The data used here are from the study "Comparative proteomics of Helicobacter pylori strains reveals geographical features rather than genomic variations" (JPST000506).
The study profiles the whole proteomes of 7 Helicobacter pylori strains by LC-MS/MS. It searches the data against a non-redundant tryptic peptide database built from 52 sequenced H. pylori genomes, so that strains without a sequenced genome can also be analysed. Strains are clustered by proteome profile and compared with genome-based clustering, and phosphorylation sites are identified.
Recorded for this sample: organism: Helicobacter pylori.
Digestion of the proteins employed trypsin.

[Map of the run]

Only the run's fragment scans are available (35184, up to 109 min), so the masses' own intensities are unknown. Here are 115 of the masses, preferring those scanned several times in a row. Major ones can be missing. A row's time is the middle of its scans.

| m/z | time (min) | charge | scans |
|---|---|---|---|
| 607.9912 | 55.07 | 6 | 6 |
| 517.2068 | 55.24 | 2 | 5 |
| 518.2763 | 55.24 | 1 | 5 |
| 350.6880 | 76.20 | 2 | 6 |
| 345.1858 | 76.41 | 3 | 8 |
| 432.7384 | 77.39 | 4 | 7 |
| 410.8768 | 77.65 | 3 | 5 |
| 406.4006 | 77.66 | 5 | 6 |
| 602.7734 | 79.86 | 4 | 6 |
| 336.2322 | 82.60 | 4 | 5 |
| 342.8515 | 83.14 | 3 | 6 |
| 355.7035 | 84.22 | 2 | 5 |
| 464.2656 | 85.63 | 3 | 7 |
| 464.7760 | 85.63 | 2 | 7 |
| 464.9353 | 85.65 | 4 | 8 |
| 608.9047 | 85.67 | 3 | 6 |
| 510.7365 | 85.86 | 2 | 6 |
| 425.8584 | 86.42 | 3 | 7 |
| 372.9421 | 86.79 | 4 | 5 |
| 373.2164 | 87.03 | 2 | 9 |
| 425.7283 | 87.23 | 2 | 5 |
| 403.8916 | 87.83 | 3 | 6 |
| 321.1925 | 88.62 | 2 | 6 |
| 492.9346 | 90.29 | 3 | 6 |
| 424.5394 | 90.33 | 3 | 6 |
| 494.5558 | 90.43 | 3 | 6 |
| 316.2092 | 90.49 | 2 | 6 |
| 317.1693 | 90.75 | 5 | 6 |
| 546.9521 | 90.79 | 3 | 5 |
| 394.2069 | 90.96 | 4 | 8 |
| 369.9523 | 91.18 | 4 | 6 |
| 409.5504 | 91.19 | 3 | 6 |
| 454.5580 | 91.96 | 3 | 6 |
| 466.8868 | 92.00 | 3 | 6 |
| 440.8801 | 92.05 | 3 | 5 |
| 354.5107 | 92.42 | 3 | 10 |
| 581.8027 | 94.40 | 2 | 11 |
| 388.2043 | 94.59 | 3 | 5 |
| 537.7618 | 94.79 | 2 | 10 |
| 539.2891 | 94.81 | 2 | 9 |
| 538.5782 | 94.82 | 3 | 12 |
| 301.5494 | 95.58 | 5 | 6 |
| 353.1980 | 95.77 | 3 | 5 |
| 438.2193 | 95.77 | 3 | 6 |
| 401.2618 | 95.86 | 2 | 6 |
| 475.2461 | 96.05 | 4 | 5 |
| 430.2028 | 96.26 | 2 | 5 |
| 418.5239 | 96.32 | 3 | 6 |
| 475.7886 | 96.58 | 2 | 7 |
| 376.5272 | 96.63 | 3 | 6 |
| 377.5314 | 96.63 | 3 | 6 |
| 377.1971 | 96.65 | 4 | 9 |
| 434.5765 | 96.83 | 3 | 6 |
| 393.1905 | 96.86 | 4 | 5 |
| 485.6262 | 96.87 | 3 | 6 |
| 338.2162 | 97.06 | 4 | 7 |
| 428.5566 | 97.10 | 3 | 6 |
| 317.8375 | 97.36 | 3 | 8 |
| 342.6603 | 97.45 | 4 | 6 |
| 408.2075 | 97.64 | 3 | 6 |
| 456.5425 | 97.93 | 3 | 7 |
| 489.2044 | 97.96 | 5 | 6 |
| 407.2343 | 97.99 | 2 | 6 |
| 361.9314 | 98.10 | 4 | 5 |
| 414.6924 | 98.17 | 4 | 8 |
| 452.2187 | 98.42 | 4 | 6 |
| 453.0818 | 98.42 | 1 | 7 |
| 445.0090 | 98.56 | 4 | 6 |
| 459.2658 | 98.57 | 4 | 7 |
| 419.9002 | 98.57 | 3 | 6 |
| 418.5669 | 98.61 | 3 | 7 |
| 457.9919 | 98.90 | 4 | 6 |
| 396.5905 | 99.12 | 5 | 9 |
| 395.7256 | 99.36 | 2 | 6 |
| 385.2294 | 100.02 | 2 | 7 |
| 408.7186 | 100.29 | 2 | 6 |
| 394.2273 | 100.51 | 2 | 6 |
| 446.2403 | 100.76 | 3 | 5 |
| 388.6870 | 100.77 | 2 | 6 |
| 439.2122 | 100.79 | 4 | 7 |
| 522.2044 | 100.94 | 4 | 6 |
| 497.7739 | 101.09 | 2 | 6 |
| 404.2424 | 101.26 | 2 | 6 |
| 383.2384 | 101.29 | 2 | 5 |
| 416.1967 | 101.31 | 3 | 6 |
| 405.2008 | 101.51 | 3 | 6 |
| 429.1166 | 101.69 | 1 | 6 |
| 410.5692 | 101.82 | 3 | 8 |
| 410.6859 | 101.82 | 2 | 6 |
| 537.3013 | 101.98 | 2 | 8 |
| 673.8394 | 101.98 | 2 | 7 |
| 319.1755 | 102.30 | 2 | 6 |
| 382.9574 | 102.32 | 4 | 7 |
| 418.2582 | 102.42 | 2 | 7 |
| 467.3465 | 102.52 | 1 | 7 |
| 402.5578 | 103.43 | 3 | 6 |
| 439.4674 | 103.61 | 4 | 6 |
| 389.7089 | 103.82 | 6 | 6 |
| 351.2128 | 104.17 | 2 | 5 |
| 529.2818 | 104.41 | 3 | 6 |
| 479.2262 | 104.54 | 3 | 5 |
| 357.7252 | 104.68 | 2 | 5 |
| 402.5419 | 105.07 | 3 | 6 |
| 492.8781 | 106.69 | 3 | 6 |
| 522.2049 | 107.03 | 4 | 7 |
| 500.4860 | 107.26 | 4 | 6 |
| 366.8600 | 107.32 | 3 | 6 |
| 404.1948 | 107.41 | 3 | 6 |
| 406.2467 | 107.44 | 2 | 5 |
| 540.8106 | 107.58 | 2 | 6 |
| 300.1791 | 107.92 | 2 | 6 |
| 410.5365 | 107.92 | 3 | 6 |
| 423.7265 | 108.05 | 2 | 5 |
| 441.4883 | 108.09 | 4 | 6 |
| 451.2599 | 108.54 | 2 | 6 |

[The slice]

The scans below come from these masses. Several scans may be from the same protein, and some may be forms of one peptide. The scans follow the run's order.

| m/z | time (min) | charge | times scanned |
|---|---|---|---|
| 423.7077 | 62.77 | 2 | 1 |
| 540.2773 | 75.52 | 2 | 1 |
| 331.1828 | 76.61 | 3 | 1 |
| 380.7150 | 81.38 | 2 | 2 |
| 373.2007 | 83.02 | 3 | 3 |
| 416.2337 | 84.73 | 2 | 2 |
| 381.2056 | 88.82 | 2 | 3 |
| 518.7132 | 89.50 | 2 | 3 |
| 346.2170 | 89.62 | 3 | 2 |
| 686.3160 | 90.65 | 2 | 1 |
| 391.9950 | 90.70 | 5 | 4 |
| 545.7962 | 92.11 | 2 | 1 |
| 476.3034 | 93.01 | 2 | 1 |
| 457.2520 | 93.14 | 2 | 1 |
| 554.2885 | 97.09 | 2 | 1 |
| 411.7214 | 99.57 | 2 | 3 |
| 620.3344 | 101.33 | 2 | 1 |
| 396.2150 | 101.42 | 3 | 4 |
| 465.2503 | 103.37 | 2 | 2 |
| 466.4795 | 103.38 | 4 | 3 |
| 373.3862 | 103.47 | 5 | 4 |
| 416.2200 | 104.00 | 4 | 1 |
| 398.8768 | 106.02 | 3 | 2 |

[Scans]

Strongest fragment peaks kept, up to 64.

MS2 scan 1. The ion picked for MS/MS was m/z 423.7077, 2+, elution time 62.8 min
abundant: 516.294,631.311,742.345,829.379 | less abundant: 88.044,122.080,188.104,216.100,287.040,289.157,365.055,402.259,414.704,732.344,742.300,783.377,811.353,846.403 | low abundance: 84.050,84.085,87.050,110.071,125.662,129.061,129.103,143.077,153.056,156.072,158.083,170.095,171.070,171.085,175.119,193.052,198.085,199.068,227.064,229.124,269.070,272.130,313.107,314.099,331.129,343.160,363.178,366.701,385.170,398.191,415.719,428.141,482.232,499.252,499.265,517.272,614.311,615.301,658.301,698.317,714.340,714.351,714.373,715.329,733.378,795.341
Rank 1: NTDNLNR
Conf.: 0.99
Protein: UPF0174 protein HP_1588 (HP_1588, O26107) (or a close relative)
Assignments:
y_1 175.119
y_2 289.157
y_3 402.259
y_4 516.294
y_5 631.311
y_6 732.344
b_2 216.100
b_3 331.129
y_2-NH3 272.130
y_4-NH3 499.265
y_5-NH3 614.311
y_6-H2O 714.351
y_6-NH3 715.329
b_2-H2O 198.085
b_2-NH3 199.068
b_3-H2O 313.107
b_3-NH3 314.099
b_4-NH3 428.141
a_2 188.104
prec-H2O++ 414.704
prec 846.403
internal DNL 343.160

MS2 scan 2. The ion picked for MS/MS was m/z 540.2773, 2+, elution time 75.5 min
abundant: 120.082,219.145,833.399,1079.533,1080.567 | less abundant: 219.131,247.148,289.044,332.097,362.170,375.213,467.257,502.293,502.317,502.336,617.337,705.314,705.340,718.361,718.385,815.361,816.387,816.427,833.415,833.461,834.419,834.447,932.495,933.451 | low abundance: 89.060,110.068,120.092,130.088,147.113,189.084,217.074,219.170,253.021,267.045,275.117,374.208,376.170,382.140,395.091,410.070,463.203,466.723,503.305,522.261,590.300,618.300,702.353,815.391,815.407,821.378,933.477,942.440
Rank 1: FVDTDAQRK
Conf.: 0.99
Protein: a variant or close relative of Trigger factor (tig, P56420)
Assignments:
y_1 147.113
y_4 502.317
y_5 617.337
y_6 718.385
y_7 833.415
y_8 932.495
b_2 247.148
b_3 362.170
b_8 933.451
y_1-NH3 130.088
y_7-H2O 815.407
y_7-NH3 816.387
a_2 219.145
imm. F 120.082

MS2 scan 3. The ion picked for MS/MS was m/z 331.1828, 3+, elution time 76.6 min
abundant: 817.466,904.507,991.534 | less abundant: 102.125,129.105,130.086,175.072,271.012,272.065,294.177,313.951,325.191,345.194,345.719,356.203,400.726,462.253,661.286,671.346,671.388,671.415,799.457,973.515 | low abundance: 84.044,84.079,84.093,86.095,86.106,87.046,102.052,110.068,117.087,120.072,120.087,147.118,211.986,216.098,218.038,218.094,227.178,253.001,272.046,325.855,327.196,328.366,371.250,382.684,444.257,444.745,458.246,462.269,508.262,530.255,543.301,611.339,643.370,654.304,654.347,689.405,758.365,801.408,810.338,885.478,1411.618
Rank 1: SSQARPAFK
Conf.: 0.99
Protein: a variant or close relative of Methionine aminopeptidase (map, Q9ZJT0)
Assignments:
y_1 147.118
y_2 294.177
y_4 462.269
y_6 689.405
y_7 817.466
y_8 904.507
b_2 175.072
b_5 530.255
y_1-H2O 129.105
y_1-NH3 130.086
y_7-NH3++ 400.726
y_8-NH3++ 444.257
prec-H2O+++ 325.191
prec 991.534
internal QAR 356.203
imm. Q-NH3 84.044
imm. K-NH3 84.079

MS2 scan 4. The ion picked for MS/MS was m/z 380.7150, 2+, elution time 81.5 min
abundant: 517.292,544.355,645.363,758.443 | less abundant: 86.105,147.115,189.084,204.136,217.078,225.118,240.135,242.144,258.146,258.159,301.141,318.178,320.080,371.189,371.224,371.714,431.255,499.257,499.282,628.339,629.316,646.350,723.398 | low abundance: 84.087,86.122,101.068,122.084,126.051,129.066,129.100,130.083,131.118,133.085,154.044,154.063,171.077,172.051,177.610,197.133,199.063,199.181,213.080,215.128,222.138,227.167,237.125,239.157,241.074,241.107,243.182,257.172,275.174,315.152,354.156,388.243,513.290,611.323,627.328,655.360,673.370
Rank 1: SEIINGK
Conf.: 0.99
Protein: DUF953 domain-containing protein (C2R72_00835, A0A2T6Q139)
Assignments:
y_1 147.115
y_2 204.136
y_3 318.178
y_4 431.255
y_5 544.355
y_6 673.370
b_2 217.078
y_1-H2O 129.100
y_1-NH3 130.083
y_3-NH3 301.141
y_6-H2O 655.360
a_2 189.084
prec-H2O++ 371.714

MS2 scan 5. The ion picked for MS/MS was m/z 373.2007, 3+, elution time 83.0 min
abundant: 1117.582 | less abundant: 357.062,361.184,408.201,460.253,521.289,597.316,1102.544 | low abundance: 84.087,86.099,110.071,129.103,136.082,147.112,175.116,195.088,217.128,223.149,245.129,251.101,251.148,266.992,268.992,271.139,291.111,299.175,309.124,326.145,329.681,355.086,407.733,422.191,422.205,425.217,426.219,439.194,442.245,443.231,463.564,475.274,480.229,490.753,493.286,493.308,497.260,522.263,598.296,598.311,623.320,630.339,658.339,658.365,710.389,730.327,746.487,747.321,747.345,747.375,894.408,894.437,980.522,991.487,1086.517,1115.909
Rank 1: HGNVIHVGER
Conf.: 0.99
Protein: Biotin carboxylase (HGK51_05130, A0ABD7CDF9)
Assignments:
y_1 175.116
y_3 361.184
y_4 460.253
y_5 597.316
y_6 710.389
y_9 980.522
y_9++ 490.753
b_2 195.088
b_3 309.124
b_4 408.201
b_5 521.289
b_6 658.339
b_6++ 329.681
b_8++ 407.733
y_4-H2O 442.245
y_4-NH3 443.231
b_3-H2O 291.111
a_5 493.286
a_6 630.339
prec 1117.582
internal GNV 271.139
imm. L/I 86.099
imm. H 110.071
y_5 M+1 598.311
Likely also present: KPFSYANHR/3 at m/z 373.86, with y_3 426.219, y_4 497.260, b_5 623.320, y_6 747.345, y_8 991.487

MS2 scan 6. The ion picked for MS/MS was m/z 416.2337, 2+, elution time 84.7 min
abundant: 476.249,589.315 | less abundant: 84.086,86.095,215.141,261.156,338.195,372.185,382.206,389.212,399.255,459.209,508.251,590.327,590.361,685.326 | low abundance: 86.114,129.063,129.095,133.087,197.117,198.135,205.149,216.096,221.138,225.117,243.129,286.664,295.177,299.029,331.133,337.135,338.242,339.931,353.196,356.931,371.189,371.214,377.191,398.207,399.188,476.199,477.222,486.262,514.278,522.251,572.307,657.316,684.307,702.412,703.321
Rank 1: EILSQNK
Conf.: 0.50
Also possible: EIISQNK (confidence 0.50)
Protein: Poly E-rich protein (HGK51_01640, A0ABD7CB17) (or a close relative)
Assignments, assuming the first:
y_2 261.156
y_3 389.212
y_4 476.249
y_5 589.315
y_5++ 295.177
y_6 702.412
b_2 243.129
b_6 685.326
y_3-NH3 372.185
y_4-NH3 459.209
y_5-NH3 572.307
y_5-NH3++ 286.664
b_2-H2O 225.117
b_3-H2O 338.195
a_2 215.141
internal SQ 216.096
imm. L/I 86.095
y_5 M+1 590.327

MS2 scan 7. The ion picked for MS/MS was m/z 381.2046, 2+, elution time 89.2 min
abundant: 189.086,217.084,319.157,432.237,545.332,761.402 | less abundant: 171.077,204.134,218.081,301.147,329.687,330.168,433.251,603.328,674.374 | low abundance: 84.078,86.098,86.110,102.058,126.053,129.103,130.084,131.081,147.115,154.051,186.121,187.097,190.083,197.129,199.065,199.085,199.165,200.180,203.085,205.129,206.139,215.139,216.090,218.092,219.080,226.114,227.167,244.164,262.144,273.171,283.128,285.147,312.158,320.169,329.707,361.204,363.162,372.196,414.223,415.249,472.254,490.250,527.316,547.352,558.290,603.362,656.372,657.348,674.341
Relative to scan 4, the neutral mass is about 0.98 Da heavier. Recurring here: scan 4's b_2, y_1 and y_2. Shifted by that mass: that scan's y_3 to 319.157, y_4 to 432.237, y_5 to 545.332.
Rank 1: SEIIN[+0.9840]GK
Conf.: 0.99
Protein: DUF953 domain-containing protein (C2R72_00835, A0A2T6Q139)
Assignments:
y_1 147.115
y_2 204.134
y_3 319.157
y_4 432.237
y_5 545.332
y_5++ 273.171
y_6 674.374
b_2 217.084
b_3 330.168
b_5 558.290
y_1-H2O 129.103
y_1-NH3 130.084
y_2-H2O 186.121
y_3-H2O 301.147
y_6-H2O 656.372
y_6-NH3 657.348
b_2-H2O 199.065
b_3-H2O 312.158
a_2 189.086
prec-H2O++ 372.196
prec 761.402
imm. L/I 86.098
imm. E 102.058
b_2 M+1 218.092

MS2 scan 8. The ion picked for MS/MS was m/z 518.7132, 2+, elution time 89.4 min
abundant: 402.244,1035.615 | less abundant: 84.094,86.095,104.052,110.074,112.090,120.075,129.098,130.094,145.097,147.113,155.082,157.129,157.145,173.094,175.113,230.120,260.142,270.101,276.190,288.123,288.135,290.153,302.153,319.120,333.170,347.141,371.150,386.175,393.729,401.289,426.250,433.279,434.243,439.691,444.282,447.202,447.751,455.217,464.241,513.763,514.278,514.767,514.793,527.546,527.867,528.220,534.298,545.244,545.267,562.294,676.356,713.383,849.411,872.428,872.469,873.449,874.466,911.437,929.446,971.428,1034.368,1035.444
Rank 1: unidentified

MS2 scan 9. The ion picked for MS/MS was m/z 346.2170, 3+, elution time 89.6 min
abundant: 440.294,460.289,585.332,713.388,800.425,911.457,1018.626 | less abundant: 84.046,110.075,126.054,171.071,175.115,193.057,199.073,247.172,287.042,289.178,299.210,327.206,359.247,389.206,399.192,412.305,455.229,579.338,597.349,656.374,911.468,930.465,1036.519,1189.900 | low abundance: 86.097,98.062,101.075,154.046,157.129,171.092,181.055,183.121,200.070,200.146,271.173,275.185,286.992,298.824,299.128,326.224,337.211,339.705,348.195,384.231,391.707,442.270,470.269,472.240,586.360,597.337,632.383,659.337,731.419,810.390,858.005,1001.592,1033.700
Rank 1: RAVLHTALR
Conf.: 0.99
Protein: Glucose-6-phosphate isomerase (pgi, O25781)
Assignments:
y_1 175.115
y_3 359.247
y_4 460.289
y_5 597.349
b_3 327.206
b_4 440.294
b_5++ 289.178
b_6++ 339.705
y_2-NH3 271.173
y_4-H2O 442.270
y_5-H2O 579.338
b_7-H2O 731.419
a_2 200.146
a_3 299.210
a_4 412.305
imm. L/I 86.097

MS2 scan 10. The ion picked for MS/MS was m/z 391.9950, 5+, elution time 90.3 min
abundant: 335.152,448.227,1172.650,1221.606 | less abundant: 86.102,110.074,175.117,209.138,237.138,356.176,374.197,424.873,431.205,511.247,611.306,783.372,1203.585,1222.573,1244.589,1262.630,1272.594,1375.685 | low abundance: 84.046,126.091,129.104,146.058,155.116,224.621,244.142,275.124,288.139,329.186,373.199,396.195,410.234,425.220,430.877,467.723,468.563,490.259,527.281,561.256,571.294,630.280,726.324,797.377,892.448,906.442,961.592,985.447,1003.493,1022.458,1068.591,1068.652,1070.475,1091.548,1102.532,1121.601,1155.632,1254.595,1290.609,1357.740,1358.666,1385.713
Rank 1: unidentified

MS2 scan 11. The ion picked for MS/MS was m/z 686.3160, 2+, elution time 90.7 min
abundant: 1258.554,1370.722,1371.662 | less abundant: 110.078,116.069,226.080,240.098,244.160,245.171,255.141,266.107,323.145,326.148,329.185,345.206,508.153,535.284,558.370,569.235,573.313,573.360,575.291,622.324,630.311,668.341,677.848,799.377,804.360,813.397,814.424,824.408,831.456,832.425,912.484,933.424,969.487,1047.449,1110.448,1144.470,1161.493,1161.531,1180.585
Rank 1: IPNNENDTETPK
Conf.: 0.90
Protein: a variant or close relative of Poly E-rich protein (HGK51_01640, A0ABD7CB17)
Assignments:
y_2 244.160
y_3 345.206
y_5 575.291
y_7 804.360
y_8 933.424
y_9 1047.449
y_10 1161.493
y_11 1258.554
y_10-NH3 1144.470
b_10-H2O 1110.448

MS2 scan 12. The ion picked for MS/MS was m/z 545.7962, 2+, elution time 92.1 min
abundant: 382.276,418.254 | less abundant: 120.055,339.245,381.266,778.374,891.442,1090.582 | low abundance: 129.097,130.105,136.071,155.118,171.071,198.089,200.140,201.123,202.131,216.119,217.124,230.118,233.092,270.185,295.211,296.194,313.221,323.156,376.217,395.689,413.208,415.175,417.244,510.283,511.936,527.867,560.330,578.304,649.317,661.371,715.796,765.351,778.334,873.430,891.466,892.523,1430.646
Rank 1: AKIEAAMTQK
Conf.: 0.99
Protein: Ribosomal RNA small subunit methyltransferase I (rsmI, A0AB36S3D8)
Assignments:
y_3 376.217
y_5 578.304
y_6 649.317
y_7 778.374
y_8 891.466
y_9++ 510.283
b_2 200.140
b_3 313.221
y_8-H2O 873.430
b_3-H2O 295.211
b_3-NH3 296.194
prec 1090.582

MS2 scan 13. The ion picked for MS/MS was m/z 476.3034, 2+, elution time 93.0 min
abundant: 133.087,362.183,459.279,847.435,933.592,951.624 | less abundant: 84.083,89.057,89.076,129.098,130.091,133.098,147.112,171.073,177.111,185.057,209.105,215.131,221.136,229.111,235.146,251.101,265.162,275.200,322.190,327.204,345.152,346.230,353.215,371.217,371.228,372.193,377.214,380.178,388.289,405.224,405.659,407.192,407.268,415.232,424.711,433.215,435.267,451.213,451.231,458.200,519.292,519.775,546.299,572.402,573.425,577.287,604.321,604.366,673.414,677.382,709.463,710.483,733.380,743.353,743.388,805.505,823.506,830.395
Rank 1: ELHALIKK
Conf.: 0.99
Protein: D-lactate dehydrogenase (cytochrome) (F7218_04045, A0A7K1P0Q3)
Assignments:
y_1 147.112
y_2 275.200
y_3 388.289
y_5 572.402
y_6 709.463
b_3 380.178
b_4 451.231
b_6 677.382
b_7 805.505
y_1-H2O 129.098
y_1-NH3 130.091
b_3-H2O 362.183
b_4-H2O 433.215
b_5-H2O 546.299
a_2 215.131
internal LHAL 435.267

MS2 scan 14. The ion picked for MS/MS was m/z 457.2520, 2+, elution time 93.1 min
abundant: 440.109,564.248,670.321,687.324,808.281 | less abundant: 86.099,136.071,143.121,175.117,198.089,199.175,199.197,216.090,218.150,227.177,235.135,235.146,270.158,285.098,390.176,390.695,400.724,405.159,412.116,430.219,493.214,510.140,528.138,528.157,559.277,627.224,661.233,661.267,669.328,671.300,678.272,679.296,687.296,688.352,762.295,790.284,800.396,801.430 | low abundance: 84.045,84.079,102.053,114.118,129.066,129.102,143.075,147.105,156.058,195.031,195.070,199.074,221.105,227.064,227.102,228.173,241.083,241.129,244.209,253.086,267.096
Rank 1: IIEAENPK
Conf.: 0.60
Also possible: another sequence or form (confidence 0.40)
Protein: GTP 3',8-cyclase (moaA, A0ABD4B623), if the peptide is right
Assignments:
y_6 687.324
y_7 800.396
y_7++ 400.724
b_2 227.177
b_6 670.321
y_1-H2O 129.102
y_6-H2O 669.328
a_2 199.175
imm. E-H2O 84.045
imm. K-NH3 84.079
imm. L/I 86.099
imm. E 102.053

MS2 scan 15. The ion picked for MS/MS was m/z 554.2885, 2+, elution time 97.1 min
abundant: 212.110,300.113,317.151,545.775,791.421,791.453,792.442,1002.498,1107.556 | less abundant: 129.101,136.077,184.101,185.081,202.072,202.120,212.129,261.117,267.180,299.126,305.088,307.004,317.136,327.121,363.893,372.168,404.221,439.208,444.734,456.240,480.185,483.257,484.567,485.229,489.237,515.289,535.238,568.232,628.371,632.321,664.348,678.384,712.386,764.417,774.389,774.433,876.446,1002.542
Rank 1: KKEELYPNS
Conf.: 0.99
Protein: a variant or close relative of HrgA protein (EC547_00860, A0AB37V170)
Assignments:
y_3 317.151
b_4 515.289
b_5 628.371
b_6 791.421
b_7++ 444.734
b_8 1002.542
y_3-H2O 299.126
y_3-NH3 300.113
b_6-NH3 774.389
prec-NH3++ 545.775
internal EELY 535.238
imm. Y 136.077

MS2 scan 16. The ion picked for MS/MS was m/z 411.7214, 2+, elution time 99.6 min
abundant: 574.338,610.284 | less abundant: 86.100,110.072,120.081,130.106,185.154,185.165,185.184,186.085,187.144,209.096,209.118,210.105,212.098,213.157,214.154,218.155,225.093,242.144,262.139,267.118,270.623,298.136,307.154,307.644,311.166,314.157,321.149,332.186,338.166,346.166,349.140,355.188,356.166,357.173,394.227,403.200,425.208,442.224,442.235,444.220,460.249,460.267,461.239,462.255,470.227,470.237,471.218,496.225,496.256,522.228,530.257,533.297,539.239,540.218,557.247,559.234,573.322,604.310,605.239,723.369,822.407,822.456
Rank 1: VLNAYDK
Conf.: 0.90
Also possible: VIADNYK (confidence 0.10)
Protein: RNA polymerase sigma factor FliA (C2842_05320, A0A2J9KID2)
Assignments, assuming the first:
y_2 262.139
y_3 425.208
y_4 496.225
y_5 610.284
y_6 723.369
b_2 213.157
a_2 185.165
prec-NH3++ 403.200

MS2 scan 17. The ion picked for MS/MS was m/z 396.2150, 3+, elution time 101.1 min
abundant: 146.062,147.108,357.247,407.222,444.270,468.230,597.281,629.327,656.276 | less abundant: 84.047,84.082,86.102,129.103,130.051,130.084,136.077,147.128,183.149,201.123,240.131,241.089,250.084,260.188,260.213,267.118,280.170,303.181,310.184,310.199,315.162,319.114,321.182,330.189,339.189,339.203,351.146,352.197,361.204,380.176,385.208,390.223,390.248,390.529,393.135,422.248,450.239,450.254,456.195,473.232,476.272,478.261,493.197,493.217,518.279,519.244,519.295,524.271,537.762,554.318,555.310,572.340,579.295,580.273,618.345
Rank 1: EKVEEQSPLK
Conf.: 0.99
Protein: 7-alpha-hydroxysteroid dehydrogenase (fabL, A0A0B2E5V3)
Assignments:
y_1 147.108
y_2 260.188
y_3 357.247
y_4 444.270
y_5 572.340
y_1-NH3 130.084
y_5-H2O 554.318
y_5-NH3 555.310
b_2-H2O 240.131
b_3-H2O 339.203
b_4-H2O 468.230
b_5-H2O 597.281
prec-H2O+++ 390.223
prec-NH3+++ 390.529

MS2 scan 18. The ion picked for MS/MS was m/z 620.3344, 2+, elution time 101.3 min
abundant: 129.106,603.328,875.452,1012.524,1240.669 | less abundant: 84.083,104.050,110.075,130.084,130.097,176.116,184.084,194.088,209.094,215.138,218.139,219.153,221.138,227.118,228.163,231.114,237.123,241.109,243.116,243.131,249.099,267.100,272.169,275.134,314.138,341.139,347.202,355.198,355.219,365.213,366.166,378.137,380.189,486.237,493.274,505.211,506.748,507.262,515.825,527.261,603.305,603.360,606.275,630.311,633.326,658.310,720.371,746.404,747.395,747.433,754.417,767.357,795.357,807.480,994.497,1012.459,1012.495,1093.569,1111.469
Rank 1: KVHELFMHAK
Conf.: 0.99
Protein: ATP-dependent metallopeptidase FtsH/Yme1/Tma family protein (HGK51_01470, A0ABD7CB16)
Assignments:
y_3 355.219
y_4 486.237
y_5 633.326
y_6 746.404
y_7 875.452
y_8 1012.495
y_8++ 506.748
b_2 228.163
b_6 754.417
b_9 1093.569
y_1-NH3 130.084
y_8-H2O 994.497
internal HEL 380.189
internal HELF 527.261
imm. K-NH3 84.083
imm. M 104.050

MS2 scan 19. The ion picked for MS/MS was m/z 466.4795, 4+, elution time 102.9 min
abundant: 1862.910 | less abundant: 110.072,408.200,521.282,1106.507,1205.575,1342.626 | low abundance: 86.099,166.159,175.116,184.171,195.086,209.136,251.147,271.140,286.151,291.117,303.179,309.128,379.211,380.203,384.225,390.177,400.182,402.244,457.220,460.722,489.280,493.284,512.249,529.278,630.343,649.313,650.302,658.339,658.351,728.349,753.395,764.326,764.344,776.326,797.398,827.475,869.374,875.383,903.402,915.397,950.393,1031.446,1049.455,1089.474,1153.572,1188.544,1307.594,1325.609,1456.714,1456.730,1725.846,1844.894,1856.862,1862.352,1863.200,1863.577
Relative to scan 5, the neutral mass is about 745.31 Da heavier. Recurring here: scan 5's b_2, b_3, b_4, b_5, b_6 and y_1. Moved by the same mass: that scan's y_3 to 1106.507 (y_9 here), y_4 to 1205.575 (y_10 here), y_5 to 1342.626 (y_11 here), y_9 to 1725.846 (y_15 here).
Rank 1: HGNVIHVGERDC[+57.0215]SVQR
Conf.: 0.99
Protein: Biotin carboxylase (HGK51_05130, A0ABD7CDF9)
Assignments:
y_1 175.116
y_2 303.179
y_3 402.244
y_4 489.280
y_5 649.313
y_6 764.344
y_7++ 460.722
y_8 1049.455
y_9 1106.507
y_10 1205.575
y_11 1342.626
y_12++ 728.349
y_15 1725.846
b_2 195.086
b_3 309.128
b_4 408.200
b_5 521.282
b_6 658.339
b_7++ 379.211
y_2-NH3 286.151
y_7-NH3 903.402
y_8-H2O 1031.446
y_9-NH3 1089.474
y_10-NH3 1188.544
y_11-NH3 1325.609
b_3-H2O 291.117
b_4-H2O 390.177
b_8-NH3 797.398
a_4 380.203
a_5 493.284
a_6 630.343
prec 1862.910
internal IH 251.147
internal GNV 271.140
internal GNVI 384.225
imm. L/I 86.099
imm. H 110.072

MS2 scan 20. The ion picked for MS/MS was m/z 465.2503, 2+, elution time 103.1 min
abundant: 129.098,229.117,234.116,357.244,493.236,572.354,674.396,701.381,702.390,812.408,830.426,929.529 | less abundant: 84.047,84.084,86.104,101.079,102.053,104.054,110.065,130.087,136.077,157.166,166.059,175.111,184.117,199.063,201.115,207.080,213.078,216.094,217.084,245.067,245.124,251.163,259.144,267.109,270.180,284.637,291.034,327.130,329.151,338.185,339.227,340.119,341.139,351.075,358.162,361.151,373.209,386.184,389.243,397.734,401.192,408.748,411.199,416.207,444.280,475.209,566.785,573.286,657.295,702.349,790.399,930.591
Rank 1: VEEQSPLK
Conf.: 0.99
Protein: 7-alpha-hydroxysteroid dehydrogenase (fabL, A0A0B2E5V3)
Assignments:
y_3 357.244
y_4 444.280
y_6 701.381
y_7 830.426
b_2 229.117
b_3 358.162
y_1-NH3 130.087
y_7-H2O 812.408
imm. E-H2O 84.047
imm. E 102.053

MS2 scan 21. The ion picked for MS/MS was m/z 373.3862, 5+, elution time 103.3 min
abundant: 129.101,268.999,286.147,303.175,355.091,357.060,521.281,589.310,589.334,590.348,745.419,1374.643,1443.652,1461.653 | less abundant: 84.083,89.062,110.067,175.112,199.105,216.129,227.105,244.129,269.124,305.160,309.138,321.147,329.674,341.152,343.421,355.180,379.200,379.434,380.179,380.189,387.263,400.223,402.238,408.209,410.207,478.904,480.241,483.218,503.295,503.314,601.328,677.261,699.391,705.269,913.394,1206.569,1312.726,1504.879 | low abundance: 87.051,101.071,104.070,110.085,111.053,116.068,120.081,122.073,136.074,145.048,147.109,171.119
The same neutral mass as scan 19, at another charge and at about the same time. Shared peaks include scan 19's b_4, b_5, y_1, y_2 and y_3.
Rank 1: HGNVIHVGERDC[+57.0215]SVQR
Conf.: 0.99
Protein: Biotin carboxylase (HGK51_05130, A0ABD7CDF9)
Assignments:
y_1 175.112
y_2 303.175
y_3 402.238
b_3 309.138
b_4 408.209
b_5 521.281
b_6++ 329.674
b_7++ 379.200
b_12 1374.643
b_13 1461.653
y_2-NH3 286.147
b_6-NH3++ 321.147
b_13-H2O 1443.652
a_1 110.067
imm. Q 101.071

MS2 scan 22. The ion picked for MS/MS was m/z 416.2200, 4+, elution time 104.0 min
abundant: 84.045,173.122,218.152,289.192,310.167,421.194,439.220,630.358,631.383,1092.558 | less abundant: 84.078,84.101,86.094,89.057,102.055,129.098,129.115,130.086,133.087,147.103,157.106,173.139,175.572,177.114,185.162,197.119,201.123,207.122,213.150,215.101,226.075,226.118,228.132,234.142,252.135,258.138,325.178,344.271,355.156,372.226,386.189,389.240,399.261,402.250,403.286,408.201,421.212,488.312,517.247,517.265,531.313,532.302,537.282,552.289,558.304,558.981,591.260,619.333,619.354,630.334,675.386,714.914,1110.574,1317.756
Rank 1: RHNEK[+57.0215]LTSSIEYK
Conf.: 0.15
Also possible: RHNE[+57.0215]KLTSSIEYK (confidence 0.10); RHNE[+57.0215]KLTSSLEYK (confidence 0.10); another sequence or form (confidence 0.65)
Protein: UPF0174 protein HP_1588 (HP_1588, O26107) (or a close relative), if the peptide is right
Assignments, assuming the first:
y_2 310.167
y_3 439.220
y_4 552.289
b_3 408.201
b_9 1110.574
y_1-H2O 129.098
y_1-NH3 130.086
y_3-H2O 421.212
y_6-NH3++ 355.156
b_9-H2O 1092.558
a_1 129.115
imm. E-H2O 84.045
imm. K-NH3 84.078
imm. L/I 86.094
imm. E 102.055

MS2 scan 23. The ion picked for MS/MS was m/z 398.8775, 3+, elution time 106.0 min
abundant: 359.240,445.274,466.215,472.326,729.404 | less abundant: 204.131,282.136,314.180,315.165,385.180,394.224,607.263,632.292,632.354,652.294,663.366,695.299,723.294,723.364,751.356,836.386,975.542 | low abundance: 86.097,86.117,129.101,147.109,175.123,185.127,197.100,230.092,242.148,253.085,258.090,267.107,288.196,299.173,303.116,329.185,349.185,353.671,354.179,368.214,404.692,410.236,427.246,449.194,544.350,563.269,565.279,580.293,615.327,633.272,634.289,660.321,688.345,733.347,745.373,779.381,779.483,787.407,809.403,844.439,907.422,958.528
Rank 1: GRHDPC[+57.0215]IAIR
Conf.: 0.99
Protein: Chorismate synthase (aroC, P56122)
Assignments:
y_1 175.123
y_2 288.196
y_3 359.240
y_4 472.326
y_5 632.354
y_6 729.404
y_7 844.439
b_4 466.215
b_5 563.269
b_5++ 282.136
b_6 723.294
b_7 836.386
b_8 907.422
y_5-NH3 615.327
b_2-NH3 197.100
b_4-NH3 449.194
a_6 695.299
internal IA 185.127
internal PC[+57.0215]-CO 230.092
internal PC[+57.0215] 258.090
imm. L/I 86.097

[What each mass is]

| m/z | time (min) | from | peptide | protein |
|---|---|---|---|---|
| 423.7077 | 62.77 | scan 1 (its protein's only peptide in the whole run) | NTDNLNR | HP_1588 (or a close relative) (rests on one peptide) |
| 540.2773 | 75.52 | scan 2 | FVDTDAQRK | a variant or close relative of tig |
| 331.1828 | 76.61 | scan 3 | SSQARPAFK | a variant or close relative of map |
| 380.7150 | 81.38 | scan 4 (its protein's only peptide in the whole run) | SEIINGK | DUF953 domain-containing protein (A0A2T6Q139) (rests on one peptide) |
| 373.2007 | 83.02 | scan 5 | HGNVIHVGER | Biotin carboxylase (A0ABD7CDF9) |
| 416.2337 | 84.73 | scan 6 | EILSQNK (I or L uncertain) | Poly E-rich protein (A0ABD7CB17) (or a close relative) |
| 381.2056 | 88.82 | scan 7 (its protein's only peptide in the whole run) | SEIIN[+0.9840]GK | DUF953 domain-containing protein (A0A2T6Q139) (rests on one peptide) |
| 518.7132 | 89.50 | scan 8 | unassigned | - |
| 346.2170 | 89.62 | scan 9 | RAVLHTALR | pgi |
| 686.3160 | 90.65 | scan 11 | IPNNENDTETPK | a variant or close relative of Poly E-rich protein (A0ABD7CB17) |
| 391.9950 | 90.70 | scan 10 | unassigned | - |
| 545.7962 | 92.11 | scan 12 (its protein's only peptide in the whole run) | AKIEAAMTQK | rsmI (rests on one peptide) |
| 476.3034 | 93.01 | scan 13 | ELHALIKK | D-lactate dehydrogenase (cytochrome) (A0A7K1P0Q3) |
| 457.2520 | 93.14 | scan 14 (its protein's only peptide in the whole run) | IIEAENPK (uncertain) | moaA, if the peptide is right (rests on one peptide) |
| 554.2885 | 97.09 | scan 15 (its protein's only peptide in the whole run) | KKEELYPNS | a variant or close relative of HrgA protein (A0AB37V170) (rests on one peptide) |
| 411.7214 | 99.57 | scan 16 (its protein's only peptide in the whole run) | VLNAYDK | RNA polymerase sigma factor FliA (A0A2J9KID2) (rests on one peptide) |
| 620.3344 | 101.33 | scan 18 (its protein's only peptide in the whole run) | KVHELFMHAK | ATP-dependent metallopeptidase FtsH/Yme1/Tma family protein (A0ABD7CB16) (rests on one peptide) |
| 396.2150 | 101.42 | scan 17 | EKVEEQSPLK | fabL |
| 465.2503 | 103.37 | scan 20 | VEEQSPLK | fabL |
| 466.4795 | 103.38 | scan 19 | HGNVIHVGERDC[+57.0215]SVQR | Biotin carboxylase (A0ABD7CDF9) |
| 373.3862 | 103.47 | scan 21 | HGNVIHVGERDC[+57.0215]SVQR | Biotin carboxylase (A0ABD7CDF9) |
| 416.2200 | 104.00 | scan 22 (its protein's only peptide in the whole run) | RHNEK[+57.0215]LTSSIEYK (only a guess) | HP_1588 (or a close relative), if the peptide is right (rests on one peptide) |
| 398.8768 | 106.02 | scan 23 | GRHDPC[+57.0215]IAIR | aroC |

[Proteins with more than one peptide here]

- Scans 5, 19 and 21: 2 peptides of Biotin carboxylase (HGK51_05130, A0ABD7CDF9). These scans cover residues 229-244 of its 455 residues.
- Scans 6 and 11: 2 peptides of Poly E-rich protein (HGK51_01640, A0ABD7CB17) or of its close relatives.
- Scans 17 and 20: 2 peptides of 7-alpha-hydroxysteroid dehydrogenase (fabL, A0A0B2E5V3). These scans cover residues 215-224 of its 262 residues.